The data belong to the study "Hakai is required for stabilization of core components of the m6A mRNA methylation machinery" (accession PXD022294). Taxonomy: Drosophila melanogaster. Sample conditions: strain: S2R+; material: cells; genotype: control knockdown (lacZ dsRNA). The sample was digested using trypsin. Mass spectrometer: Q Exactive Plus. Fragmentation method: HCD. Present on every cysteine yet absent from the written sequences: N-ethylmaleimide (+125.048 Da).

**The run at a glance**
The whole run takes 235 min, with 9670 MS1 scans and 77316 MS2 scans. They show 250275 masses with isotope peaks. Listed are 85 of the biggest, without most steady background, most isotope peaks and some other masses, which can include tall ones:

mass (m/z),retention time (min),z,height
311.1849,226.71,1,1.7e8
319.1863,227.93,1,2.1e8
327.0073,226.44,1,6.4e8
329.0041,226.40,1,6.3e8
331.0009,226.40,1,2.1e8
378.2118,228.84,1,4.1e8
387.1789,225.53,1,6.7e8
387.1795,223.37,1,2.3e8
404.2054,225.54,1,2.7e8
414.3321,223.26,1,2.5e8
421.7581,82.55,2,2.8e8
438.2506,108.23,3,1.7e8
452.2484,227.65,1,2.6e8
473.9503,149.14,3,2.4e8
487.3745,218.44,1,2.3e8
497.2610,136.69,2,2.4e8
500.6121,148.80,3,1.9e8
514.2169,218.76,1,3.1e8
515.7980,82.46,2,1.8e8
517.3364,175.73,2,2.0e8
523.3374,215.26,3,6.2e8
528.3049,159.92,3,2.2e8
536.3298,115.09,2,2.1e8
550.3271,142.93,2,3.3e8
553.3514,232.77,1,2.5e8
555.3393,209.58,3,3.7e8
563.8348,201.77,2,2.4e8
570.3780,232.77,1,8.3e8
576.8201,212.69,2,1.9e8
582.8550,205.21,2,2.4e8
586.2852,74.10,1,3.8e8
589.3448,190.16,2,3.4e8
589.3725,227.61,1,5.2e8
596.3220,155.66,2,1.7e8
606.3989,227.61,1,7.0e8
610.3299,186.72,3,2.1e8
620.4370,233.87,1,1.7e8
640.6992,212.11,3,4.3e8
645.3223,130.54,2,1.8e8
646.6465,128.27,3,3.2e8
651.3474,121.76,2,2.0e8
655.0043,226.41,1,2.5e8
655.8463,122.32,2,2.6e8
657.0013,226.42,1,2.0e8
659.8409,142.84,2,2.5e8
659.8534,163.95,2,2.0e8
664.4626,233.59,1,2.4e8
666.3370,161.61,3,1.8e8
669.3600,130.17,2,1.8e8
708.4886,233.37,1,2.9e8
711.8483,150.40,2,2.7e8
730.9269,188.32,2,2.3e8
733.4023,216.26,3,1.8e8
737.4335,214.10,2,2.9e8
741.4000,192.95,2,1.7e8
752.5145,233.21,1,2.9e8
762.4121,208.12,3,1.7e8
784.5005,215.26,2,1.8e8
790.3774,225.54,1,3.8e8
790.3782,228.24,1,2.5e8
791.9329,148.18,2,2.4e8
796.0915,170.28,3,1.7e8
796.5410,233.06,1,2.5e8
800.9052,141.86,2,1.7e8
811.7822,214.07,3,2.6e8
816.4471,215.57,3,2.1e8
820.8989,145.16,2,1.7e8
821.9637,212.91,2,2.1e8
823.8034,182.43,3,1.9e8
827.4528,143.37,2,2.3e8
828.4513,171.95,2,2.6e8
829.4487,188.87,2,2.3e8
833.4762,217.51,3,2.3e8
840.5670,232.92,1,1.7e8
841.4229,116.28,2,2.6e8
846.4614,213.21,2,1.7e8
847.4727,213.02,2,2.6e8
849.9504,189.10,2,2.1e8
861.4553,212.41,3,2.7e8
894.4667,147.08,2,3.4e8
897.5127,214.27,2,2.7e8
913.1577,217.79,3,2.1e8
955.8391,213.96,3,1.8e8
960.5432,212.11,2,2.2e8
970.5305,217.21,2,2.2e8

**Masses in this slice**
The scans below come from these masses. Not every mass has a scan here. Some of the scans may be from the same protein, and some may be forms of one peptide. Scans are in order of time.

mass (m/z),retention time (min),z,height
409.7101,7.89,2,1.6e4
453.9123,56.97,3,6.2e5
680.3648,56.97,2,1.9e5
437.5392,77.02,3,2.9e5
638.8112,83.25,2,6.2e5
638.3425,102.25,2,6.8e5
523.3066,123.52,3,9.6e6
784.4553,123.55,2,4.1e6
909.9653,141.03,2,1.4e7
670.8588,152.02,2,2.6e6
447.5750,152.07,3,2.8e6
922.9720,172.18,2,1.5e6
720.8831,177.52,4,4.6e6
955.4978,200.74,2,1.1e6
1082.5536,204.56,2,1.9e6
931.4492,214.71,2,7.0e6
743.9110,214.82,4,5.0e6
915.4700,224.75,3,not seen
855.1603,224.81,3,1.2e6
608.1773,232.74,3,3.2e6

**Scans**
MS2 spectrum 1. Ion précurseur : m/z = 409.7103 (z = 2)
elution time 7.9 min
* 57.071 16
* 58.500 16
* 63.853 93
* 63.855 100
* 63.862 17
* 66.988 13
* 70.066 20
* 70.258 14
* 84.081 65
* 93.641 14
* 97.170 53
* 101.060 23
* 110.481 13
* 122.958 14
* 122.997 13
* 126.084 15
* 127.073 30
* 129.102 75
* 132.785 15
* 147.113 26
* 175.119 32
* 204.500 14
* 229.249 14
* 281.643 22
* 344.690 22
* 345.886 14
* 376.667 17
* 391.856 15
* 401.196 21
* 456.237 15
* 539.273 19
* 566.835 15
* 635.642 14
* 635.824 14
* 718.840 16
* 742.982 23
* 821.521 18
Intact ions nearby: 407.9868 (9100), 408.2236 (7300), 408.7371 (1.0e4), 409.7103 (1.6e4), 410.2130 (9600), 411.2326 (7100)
Putative peptide: none found

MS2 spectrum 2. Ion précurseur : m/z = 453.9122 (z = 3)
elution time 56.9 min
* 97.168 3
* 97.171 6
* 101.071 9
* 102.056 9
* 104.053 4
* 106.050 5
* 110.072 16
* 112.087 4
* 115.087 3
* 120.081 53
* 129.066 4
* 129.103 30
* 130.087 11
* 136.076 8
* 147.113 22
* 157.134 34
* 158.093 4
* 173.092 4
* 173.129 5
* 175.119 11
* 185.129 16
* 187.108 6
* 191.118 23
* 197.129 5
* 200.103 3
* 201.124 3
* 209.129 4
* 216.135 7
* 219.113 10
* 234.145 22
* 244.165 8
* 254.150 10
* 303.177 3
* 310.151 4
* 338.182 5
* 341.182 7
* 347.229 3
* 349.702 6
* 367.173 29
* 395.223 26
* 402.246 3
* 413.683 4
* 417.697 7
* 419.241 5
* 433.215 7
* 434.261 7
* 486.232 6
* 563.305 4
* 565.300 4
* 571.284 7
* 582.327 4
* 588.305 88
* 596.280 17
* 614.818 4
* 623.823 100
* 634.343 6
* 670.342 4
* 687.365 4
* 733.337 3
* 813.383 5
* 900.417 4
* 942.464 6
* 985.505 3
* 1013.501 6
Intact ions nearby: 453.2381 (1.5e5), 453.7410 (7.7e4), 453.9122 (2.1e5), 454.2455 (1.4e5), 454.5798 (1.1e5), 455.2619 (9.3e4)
Putative peptide: LAGNRDVAESISK
Confidence: high, 99%
Fragment annotation: y1+ 147.113; y2+ 234.145; y3+ 347.229; y4+ 434.261; y5+ 563.305; y6+ 634.343; y11++ 588.305; y12++ 623.823; b2+ 185.129; b10+ 1013.501; y1-H2O+ 129.103; y1-NH3+ 130.087; y2-H2O+ 216.135; y12-H2O++ 614.818; b4-H2O+ 338.182; a2+ 157.134; a10+ 985.505; int AG-CO 101.071; int AG 129.066; int SI-CO 173.129; int SI 201.124; immonium E 102.056; immonium R-NH3 112.087

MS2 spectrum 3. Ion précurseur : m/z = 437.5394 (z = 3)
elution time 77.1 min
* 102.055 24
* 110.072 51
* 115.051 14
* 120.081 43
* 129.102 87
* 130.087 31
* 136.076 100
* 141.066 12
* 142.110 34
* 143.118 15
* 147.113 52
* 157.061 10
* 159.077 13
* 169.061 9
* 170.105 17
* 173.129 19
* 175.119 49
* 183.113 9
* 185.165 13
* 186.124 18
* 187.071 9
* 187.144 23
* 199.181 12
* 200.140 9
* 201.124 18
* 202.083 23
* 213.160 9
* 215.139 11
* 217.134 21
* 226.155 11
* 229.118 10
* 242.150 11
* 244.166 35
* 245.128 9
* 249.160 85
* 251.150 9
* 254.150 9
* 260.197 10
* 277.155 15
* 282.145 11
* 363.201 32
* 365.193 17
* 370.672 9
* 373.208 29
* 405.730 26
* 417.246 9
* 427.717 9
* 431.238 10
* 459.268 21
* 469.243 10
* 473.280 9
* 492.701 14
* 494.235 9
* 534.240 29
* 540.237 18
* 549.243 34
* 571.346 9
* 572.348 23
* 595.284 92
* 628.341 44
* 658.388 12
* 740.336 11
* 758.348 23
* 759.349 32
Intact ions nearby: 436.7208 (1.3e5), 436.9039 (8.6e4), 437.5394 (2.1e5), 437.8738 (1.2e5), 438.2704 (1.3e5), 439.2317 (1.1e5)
Putative peptide: no peptide assigned

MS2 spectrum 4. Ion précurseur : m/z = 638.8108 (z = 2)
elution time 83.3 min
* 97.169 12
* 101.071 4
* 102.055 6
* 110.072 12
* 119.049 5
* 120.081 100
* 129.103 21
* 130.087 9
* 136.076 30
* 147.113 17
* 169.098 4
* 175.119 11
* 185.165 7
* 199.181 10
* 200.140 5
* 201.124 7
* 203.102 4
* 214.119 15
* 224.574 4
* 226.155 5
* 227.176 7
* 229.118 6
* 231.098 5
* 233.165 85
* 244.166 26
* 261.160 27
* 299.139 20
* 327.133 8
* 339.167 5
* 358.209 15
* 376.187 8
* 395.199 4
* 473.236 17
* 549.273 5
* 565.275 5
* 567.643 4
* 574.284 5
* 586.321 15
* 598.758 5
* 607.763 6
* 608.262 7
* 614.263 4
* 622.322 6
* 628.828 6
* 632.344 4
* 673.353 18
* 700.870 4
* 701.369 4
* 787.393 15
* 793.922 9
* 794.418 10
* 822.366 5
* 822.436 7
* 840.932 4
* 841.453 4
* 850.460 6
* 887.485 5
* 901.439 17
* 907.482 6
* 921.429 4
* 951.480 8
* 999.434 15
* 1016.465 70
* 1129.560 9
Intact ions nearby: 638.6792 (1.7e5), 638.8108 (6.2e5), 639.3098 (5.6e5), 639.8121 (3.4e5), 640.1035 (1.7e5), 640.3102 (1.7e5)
Putative peptide: FLDNNSIDNPK
Confidence: high, 99%
Fragment annotation: y1+ 147.113; y2+ 244.166; y3+ 358.209; y4+ 473.236; y5+ 586.321; y6+ 673.353; y7+ 787.393; y8+ 901.439; y9+ 1016.465; y10++ 565.275; b2+ 261.160; b3+ 376.187; y1-H2O+ 129.103; y1-NH3+ 130.087; y2-H2O+ 226.155; y9-NH3+ 999.434; a2+ 233.165; int SI 201.124; int LD 229.118; immonium F 120.081
Probable second peptide in the scan: YYESIQVTM[Oxidation]K, 2+, precursor 639.31. Ions: b2+ 327.133; y3+ 395.199; y5+ 622.322; y7+ 822.436; y8+ 951.480

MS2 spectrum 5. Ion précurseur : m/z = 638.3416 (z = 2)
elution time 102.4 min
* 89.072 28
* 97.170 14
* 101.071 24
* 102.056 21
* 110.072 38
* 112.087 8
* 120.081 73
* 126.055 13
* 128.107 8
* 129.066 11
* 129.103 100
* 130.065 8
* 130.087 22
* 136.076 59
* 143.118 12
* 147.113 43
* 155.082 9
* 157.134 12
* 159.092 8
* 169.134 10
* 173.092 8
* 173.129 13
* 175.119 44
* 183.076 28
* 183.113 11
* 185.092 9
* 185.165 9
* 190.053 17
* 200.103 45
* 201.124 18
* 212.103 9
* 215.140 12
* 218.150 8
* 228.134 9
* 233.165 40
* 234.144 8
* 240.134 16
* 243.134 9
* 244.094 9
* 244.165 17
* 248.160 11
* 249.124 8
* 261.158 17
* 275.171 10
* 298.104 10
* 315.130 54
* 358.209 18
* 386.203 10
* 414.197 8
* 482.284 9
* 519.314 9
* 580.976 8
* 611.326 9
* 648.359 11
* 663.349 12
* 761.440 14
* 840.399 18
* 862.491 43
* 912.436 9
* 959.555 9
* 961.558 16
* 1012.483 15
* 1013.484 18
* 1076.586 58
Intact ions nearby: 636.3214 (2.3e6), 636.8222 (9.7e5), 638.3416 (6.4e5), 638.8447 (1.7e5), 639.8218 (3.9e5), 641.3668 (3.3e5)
Putative peptide: AQDVTLESAITK
Confidence: high, 99%
Fragment annotation: y1+ 147.113; y2+ 248.160; y5+ 519.314; y6+ 648.359; y7+ 761.440; y8+ 862.491; y9+ 961.558; y10+ 1076.586; b2+ 200.103; b3+ 315.130; b4+ 414.197; y1-H2O+ 129.103; y1-NH3+ 130.087; b2-NH3+ 183.076; b3-NH3+ 298.104; a4+ 386.203; immonium Q 101.071; immonium E 102.056

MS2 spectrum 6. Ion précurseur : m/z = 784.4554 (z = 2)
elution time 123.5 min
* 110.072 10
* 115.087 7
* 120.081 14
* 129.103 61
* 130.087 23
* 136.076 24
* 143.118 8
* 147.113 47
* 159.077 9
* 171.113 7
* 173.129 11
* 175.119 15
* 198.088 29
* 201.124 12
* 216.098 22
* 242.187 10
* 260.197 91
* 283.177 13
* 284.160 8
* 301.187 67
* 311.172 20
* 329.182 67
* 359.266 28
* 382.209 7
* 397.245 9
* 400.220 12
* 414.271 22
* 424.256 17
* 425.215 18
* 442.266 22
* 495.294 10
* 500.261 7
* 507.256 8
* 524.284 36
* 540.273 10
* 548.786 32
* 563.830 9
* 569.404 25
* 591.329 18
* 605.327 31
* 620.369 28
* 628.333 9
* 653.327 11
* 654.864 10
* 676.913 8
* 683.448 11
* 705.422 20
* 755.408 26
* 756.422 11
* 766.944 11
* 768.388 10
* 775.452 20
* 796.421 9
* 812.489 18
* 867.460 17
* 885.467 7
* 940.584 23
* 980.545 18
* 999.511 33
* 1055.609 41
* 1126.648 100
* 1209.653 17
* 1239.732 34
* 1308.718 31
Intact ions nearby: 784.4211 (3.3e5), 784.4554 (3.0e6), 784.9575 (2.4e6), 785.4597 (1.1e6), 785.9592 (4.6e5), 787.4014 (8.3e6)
Putative peptide: GTGLIADKENPLVLK
Confidence: high, 99%
Fragment annotation: y1+ 147.113; y2+ 260.197; y3+ 359.266; y5+ 569.404; y6+ 683.448; y7+ 812.489; y8+ 940.584; y9+ 1055.609; y10+ 1126.648; y10++ 563.830; y11+ 1239.732; y11++ 620.369; y12++ 676.913; y13++ 705.422; b2+ 159.077; b3+ 216.098; b4+ 329.182; b5+ 442.266; b7+ 628.333; b8+ 756.422; b9+ 885.467; b10+ 999.511; b10++ 500.261; b11++ 548.786; b12+ 1209.653; b12++ 605.327; b13+ 1308.718; b13++ 654.864; y1-H2O+ 129.103; y1-NH3+ 130.087; y2-H2O+ 242.187; b3-H2O+ 198.088; b4-H2O+ 311.172; b5-H2O+ 424.256; b6-H2O+ 495.294; b9-H2O+ 867.460; b11-NH3++ 540.273; a4+ 301.187; a5+ 414.271; parent-H2O++ 775.452; int GL-CO 143.118; int GL 171.113

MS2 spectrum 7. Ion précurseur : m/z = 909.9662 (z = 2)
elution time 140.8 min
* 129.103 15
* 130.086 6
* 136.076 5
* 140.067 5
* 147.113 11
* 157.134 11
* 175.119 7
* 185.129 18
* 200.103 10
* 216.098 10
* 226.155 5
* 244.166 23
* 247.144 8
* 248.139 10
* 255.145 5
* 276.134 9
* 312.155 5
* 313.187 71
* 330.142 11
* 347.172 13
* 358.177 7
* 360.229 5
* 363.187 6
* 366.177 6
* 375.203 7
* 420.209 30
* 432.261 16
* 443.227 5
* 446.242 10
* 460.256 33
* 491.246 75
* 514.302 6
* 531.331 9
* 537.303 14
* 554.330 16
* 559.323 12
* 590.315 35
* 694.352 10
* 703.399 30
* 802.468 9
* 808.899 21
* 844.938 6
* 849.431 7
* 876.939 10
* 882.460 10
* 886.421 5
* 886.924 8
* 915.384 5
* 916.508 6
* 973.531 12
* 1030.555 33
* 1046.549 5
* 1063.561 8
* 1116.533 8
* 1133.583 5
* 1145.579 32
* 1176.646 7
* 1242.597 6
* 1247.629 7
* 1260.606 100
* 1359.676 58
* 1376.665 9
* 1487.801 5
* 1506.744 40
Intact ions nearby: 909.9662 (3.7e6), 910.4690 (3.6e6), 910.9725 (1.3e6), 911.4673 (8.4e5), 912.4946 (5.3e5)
Putative peptide: LAQFVDDGGNVLVAGSEK
Confidence: high, 99%
Fragment annotation: y1+ 147.113; y3+ 363.187; y4+ 420.209; y5+ 491.246; y6+ 590.315; y7+ 703.399; y8+ 802.468; y9+ 916.508; y10+ 973.531; y11+ 1030.555; y12+ 1145.579; y13+ 1260.606; y14+ 1359.676; y15+ 1506.744; b2+ 185.129; b3+ 313.187; b4+ 460.256; b5+ 559.323; b11+ 1116.533; y1-H2O+ 129.103; y1-NH3+ 130.086; y13-H2O+ 1242.597; y16-H2O++ 808.899; b4-NH3+ 443.227; a2+ 157.134; a4+ 432.261; a5+ 531.331; int AQ 200.103; int AGS 216.098; int FV 247.144; int QF-CO 248.139; int QF 276.134; int AQF 347.172; int QFV 375.203; int AQFV 446.242

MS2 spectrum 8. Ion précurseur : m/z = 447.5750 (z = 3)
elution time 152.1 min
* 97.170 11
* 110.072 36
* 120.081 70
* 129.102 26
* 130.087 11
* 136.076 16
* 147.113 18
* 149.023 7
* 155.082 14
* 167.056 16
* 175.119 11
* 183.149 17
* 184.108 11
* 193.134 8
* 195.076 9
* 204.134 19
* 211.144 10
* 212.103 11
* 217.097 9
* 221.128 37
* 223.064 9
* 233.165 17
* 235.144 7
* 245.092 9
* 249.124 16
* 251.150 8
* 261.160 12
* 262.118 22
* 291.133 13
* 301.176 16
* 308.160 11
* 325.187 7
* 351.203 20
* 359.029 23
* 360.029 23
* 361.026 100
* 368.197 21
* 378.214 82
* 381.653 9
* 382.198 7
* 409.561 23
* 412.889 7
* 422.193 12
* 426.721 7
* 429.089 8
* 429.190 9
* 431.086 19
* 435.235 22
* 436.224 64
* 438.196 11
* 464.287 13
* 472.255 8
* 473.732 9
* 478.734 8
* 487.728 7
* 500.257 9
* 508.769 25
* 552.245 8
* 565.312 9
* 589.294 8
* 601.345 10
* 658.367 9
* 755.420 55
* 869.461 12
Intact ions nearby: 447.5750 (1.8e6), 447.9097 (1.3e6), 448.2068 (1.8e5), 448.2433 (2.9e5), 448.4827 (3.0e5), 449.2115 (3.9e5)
Putative peptide: NPLFNPGHIFGK
Confidence: high, 99%
Fragment annotation: y1+ 147.113; y2+ 204.134; y3+ 351.203; y4+ 464.287; y5+ 601.345; y5++ 301.176; y6+ 658.367; y7+ 755.420; y7++ 378.214; y8+ 869.461; y8++ 435.235; y9++ 508.769; y10++ 565.312; y11+++ 409.561; b2+ 212.103; b3+ 325.187; b4+ 472.255; y1-H2O+ 129.102; y1-NH3+ 130.087; y8-NH3++ 426.721; y9-NH3++ 500.257; b2-NH3+ 195.076; b3-NH3+ 308.160; b11-NH3++ 589.294; a2+ 184.108; int PG 155.082; int PL-CO 183.149; int PL 211.144; int LF-CO 233.165; int HI 251.150; int LF 261.160; int FN 262.118; immonium H 110.072; immonium F 120.081

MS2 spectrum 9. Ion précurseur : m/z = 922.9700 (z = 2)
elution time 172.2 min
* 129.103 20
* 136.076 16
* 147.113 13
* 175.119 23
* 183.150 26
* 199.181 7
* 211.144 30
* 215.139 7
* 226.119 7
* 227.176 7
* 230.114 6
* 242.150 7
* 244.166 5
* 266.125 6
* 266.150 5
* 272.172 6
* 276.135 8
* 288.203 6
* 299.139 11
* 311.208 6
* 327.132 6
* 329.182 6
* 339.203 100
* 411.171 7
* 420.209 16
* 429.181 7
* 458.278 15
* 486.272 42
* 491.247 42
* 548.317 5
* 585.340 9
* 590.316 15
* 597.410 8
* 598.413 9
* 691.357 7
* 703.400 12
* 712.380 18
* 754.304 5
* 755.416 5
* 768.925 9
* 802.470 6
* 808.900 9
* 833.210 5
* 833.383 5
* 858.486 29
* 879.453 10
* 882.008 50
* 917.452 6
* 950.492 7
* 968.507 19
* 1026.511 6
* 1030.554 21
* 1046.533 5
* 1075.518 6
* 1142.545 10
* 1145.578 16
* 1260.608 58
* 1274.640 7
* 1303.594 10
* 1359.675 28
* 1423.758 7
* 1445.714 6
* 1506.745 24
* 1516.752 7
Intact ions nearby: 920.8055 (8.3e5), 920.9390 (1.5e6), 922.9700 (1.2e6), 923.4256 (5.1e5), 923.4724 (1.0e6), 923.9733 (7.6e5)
Against scan 7, the neutral mass is about 26.01 Da heavier. Shared peaks include that scan's y6+, y7+, y8+, y11+, y12+, y13+, y14+ and y15+. Moved by the same mass: scan 7's b3+ to 339.203, b4+ to 486.272, b5+ to 585.340, b11+ to 1142.545.
Putative peptide: [Delta:H(2)C(2)]-LAQFVDDGGNVLVAGSEK
Confidence: fairly high, 85%
Runners-up: another sequence or form - very low, 15%
Fragment annotation: y1+ 147.113; y4+ 420.209; y5+ 491.247; y6+ 590.316; y7+ 703.400; y8+ 802.470; y11+ 1030.554; y12+ 1145.578; y13+ 1260.608; y14+ 1359.675; y15+ 1506.745; b2+ 211.144; b3+ 339.203; b4+ 486.272; b5+ 585.340; b11+ 1142.545; y1-H2O+ 129.103; y16-H2O++ 808.900; a2+ 183.150; a3+ 311.208; a4+ 458.278; int QF 276.135

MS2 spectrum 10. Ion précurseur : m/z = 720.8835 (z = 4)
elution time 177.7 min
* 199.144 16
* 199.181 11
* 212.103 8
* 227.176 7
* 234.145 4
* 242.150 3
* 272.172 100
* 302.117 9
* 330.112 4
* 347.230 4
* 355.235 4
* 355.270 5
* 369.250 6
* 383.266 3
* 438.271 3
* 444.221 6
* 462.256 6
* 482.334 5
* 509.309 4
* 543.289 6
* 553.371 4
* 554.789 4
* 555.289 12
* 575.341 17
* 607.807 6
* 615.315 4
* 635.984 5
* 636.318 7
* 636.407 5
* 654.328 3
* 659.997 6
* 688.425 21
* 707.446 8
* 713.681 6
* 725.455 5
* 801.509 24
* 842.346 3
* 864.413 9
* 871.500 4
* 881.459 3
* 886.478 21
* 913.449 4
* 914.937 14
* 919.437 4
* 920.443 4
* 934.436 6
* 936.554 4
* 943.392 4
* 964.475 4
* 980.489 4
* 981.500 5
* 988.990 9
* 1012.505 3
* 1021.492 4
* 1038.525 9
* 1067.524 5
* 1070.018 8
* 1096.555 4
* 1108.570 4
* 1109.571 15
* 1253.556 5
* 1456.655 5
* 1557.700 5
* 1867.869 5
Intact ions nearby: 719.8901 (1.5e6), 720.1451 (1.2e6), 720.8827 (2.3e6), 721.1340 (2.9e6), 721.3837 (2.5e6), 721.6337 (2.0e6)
Putative peptide: not identified

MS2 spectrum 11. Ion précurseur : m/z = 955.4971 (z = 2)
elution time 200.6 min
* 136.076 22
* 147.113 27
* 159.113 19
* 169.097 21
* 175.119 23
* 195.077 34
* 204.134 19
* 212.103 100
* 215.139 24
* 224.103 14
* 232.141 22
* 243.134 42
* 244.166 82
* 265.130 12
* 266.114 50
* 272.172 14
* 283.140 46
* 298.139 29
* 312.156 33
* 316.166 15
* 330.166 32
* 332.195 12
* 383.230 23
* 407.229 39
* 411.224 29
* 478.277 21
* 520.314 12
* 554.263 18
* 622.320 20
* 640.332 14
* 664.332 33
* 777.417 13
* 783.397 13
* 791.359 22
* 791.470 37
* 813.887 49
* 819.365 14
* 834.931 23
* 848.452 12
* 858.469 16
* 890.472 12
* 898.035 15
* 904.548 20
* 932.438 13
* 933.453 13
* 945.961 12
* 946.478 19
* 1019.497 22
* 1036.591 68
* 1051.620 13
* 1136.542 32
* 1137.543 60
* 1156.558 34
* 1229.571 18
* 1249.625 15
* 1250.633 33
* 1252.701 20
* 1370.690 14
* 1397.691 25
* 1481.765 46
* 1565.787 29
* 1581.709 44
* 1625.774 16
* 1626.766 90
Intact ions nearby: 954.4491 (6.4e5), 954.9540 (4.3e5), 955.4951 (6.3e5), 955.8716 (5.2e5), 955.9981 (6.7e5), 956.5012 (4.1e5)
Putative peptide: none found

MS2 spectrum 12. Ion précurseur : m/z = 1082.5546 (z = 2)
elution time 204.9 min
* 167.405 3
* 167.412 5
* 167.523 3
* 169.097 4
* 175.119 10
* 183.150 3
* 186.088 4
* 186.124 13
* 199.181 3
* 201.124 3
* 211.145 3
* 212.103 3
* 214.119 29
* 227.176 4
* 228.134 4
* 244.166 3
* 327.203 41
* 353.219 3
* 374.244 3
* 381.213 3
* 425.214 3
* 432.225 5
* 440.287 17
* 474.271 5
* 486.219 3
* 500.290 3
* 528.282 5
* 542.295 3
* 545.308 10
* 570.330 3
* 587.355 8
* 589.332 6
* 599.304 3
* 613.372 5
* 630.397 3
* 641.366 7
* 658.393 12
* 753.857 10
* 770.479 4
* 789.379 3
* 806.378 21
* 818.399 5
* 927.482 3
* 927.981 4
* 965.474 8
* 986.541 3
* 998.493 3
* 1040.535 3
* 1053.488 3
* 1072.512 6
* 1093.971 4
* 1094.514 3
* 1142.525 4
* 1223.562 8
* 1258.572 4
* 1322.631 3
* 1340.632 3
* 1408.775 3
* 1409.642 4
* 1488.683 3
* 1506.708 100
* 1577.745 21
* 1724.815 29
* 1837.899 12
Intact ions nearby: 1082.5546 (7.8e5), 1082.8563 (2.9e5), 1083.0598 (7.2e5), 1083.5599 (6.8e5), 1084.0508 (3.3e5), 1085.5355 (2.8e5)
Putative peptide: NVIIFAPSVEEFGGDVSVER
Confidence: high, 99%
Fragment annotation: y1+ 175.119; y5+ 589.332; y8+ 818.399; y9+ 965.474; y10+ 1094.514; y11+ 1223.562; y12+ 1322.631; y14+ 1506.708; y14++ 753.857; y15+ 1577.745; y15++ 789.379; y16+ 1724.815; y17+ 1837.899; b2+ 214.119; b3+ 327.203; b4+ 440.287; b5+ 587.355; b6+ 658.393; b5-NH3+ 570.330; b6-NH3+ 641.366; a2+ 186.124; a6+ 630.397; int AP 169.097; int II-CO 199.181; int II 227.176; int IIF 374.244

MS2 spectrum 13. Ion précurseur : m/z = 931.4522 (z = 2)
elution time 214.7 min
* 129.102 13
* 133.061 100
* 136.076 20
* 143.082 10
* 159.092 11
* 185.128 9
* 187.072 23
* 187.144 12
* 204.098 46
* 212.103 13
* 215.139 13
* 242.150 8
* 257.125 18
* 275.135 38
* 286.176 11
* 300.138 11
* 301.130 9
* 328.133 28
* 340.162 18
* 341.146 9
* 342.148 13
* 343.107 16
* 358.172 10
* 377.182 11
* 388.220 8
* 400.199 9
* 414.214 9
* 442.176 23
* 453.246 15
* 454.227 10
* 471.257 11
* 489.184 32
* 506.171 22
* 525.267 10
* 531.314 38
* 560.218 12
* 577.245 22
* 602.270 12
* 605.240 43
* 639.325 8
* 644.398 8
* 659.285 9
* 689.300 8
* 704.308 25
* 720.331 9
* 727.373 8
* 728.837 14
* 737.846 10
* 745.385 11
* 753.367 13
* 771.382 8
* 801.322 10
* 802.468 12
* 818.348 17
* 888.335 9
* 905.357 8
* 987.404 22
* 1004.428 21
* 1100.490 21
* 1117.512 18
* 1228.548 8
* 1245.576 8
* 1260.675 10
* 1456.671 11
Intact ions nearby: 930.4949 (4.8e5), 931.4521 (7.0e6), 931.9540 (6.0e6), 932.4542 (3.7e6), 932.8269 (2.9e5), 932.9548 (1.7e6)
Putative peptide: VCNYVNWIQQTIAAN
Confidence: high, 99%
Fragment annotation: y1+ 133.061; y2+ 204.098; y3+ 275.135; y4+ 388.220; y7+ 745.385; b2+ 328.133; b3+ 442.176; b4+ 605.240; b5+ 704.308; b6+ 818.348; b7+ 1004.428; b8+ 1117.512; b9+ 1245.576; y2-NH3+ 187.072; y3-H2O+ 257.125; y5-H2O+ 471.257; y7-H2O+ 727.373; b6-NH3+ 801.322; b7-NH3+ 987.404; b8-NH3+ 1100.490; b9-NH3+ 1228.548; b11-H2O+ 1456.671; a2+ 300.138; a4+ 577.245; int AA 143.082; int IA 185.128; int TI-CO 187.144; int TI 215.139; int IQ 242.150; int TIA 286.176; int NW 301.130; int QQT-H2O 340.162; int CN 343.107; int QQT 358.172; int NYV 377.182; int VNW 400.199; int NWI 414.214; int CNY 506.171; immonium Y 136.076; immonium W 159.092

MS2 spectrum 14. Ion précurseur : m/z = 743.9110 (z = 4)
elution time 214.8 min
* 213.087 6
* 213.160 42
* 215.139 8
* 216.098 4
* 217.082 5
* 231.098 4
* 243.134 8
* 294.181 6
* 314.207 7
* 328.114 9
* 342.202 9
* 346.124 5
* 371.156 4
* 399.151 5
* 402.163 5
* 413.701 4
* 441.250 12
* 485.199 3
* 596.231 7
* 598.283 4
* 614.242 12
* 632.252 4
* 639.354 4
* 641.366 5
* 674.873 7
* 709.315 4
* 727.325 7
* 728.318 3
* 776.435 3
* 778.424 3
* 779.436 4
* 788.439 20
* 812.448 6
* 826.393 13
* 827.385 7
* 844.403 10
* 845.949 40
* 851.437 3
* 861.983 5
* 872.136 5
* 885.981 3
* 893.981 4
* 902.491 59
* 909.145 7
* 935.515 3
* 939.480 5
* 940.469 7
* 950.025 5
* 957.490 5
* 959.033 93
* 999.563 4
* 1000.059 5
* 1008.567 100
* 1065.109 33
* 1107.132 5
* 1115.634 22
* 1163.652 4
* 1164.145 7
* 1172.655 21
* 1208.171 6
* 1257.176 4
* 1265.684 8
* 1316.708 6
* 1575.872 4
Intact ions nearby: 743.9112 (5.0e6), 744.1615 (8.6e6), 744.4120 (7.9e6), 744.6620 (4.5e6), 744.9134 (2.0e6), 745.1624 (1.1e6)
Putative peptide: VLETDANTLVLLDNLAIRETHSIFFK
Confidence: high, 99%
Fragment annotation: y2+ 294.181; y3+ 441.250; y5+ 641.366; y6+ 778.424; y10++ 639.354; y11++ 674.873; y13+ 1575.872; y13++ 788.439; y14++ 845.949; y15++ 902.491; y16++ 959.033; y17++ 1008.567; y18++ 1065.109; y19++ 1115.634; y20++ 1172.655; y21++ 1208.171; y22++ 1265.684; b2+ 213.160; b3+ 342.202; b8+ 844.403; b9+ 957.490; y13-H2O++ 779.436; y15-NH3++ 893.981; y16-H2O++ 950.025; y17-H2O++ 999.563; y17-NH3++ 1000.059; y20-H2O++ 1163.652; y20-NH3++ 1164.145; y22-NH3++ 1257.176; b8-H2O+ 826.393; b8-NH3+ 827.385; b9-H2O+ 939.480; b9-NH3+ 940.469; a3+ 314.207; int ET-H2O 213.087; int TL 215.139; int NT 216.098; int TD 217.082; int ET 231.098; int LE 243.134; int ETD-H2O 328.114; int ETD 346.124; int TDAN 402.163

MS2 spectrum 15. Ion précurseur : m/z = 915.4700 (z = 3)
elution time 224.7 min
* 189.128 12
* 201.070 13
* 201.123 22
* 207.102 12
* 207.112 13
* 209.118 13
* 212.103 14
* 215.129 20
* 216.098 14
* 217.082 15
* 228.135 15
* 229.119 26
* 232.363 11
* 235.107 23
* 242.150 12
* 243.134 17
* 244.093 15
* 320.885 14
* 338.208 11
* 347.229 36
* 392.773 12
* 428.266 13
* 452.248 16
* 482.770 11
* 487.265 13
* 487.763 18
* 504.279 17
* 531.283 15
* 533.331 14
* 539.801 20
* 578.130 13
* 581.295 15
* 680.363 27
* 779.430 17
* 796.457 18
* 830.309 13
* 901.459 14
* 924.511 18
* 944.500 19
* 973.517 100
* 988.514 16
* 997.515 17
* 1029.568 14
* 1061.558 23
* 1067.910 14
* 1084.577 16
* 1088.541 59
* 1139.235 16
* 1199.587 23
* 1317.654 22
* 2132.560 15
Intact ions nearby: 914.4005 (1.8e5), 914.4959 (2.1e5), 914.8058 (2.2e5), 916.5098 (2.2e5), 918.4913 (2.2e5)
Putative peptide: not identified

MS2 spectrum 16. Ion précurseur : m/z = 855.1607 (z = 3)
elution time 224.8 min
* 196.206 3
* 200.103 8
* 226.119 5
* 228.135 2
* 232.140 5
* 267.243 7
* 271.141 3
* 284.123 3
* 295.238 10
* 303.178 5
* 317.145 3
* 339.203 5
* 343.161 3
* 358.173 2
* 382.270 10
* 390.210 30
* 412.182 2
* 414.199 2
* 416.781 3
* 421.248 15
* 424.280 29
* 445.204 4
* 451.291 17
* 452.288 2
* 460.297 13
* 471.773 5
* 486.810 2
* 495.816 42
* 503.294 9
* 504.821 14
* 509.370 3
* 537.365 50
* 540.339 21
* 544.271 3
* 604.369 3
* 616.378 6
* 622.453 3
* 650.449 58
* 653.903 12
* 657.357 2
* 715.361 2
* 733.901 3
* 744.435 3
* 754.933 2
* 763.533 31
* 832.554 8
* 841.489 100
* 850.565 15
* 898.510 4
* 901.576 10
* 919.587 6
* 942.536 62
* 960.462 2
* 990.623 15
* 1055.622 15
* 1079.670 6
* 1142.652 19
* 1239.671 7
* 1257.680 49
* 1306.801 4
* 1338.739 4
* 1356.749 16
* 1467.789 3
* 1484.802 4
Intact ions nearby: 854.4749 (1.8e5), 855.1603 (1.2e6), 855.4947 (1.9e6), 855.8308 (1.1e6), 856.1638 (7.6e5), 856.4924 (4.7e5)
Putative peptide: unassigned

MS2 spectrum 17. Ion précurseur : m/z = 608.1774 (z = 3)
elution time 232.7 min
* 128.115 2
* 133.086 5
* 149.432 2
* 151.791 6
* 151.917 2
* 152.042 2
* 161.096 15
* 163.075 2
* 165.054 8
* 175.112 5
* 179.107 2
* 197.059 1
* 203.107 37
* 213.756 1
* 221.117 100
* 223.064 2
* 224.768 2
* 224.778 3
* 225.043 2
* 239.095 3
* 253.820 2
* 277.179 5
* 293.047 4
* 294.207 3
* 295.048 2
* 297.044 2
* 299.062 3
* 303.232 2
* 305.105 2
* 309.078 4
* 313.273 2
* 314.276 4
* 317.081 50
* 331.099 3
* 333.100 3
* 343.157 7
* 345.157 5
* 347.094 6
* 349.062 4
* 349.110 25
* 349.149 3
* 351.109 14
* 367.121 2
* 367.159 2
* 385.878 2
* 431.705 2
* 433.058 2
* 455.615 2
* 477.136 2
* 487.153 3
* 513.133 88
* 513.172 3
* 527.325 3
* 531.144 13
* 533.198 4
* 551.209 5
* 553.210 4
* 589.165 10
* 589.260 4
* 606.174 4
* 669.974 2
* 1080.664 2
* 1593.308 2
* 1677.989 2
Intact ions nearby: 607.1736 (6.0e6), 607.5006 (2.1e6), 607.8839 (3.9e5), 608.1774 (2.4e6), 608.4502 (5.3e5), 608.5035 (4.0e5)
Putative peptide: no peptide assigned

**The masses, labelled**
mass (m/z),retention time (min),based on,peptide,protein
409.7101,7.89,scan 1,unassigned,-
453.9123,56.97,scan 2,LAGNRDVAESISK,Ost48
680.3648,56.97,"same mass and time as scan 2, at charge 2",LAGNRDVAESISK,Ost48
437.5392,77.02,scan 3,unassigned,-
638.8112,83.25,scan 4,FLDNNSIDNPK,Egm
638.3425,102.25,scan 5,AQDVTLESAITK,Egm
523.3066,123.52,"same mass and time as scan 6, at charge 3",GTGLIADKENPLVLK,Ost48
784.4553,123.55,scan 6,GTGLIADKENPLVLK,Ost48
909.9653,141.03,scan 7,LAQFVDDGGNVLVAGSEK,Ost48
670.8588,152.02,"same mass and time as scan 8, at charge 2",NPLFNPGHIFGK,Egm
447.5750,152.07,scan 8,NPLFNPGHIFGK,Egm
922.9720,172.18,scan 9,[Delta:H(2)C(2)]-LAQFVDDGGNVLVAGSEK,Ost48
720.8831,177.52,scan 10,unassigned,-
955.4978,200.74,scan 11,unassigned,-
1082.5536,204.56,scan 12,NVIIFAPSVEEFGGDVSVER,Ost48
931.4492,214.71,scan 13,VCNYVNWIQQTIAAN,"Trypsin (P00761) of Sus scrofa, a contaminant"
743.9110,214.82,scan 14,VLETDANTLVLLDNLAIRETHSIFFK,Ost48
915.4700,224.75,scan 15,unassigned,-
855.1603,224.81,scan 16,unassigned,-
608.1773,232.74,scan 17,unassigned,-

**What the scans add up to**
- Scans 2, 6, 7, 9, 12 and 14: 5 peptides of Dolichyl-diphosphooligosaccharide--protein glycosyltransferase 48 kDa subunit (Ost48, Q24319). These scans cover residues 19-44, 75-112, 182-196 and 267-279 of its 449 residues.
- Scans 4, 5 and 8: 3 peptides of Complex I assembly factor Egm, mitochondrial (Egm, Q5U117). These scans cover residues 392-403 and 477-499 of its 639 residues.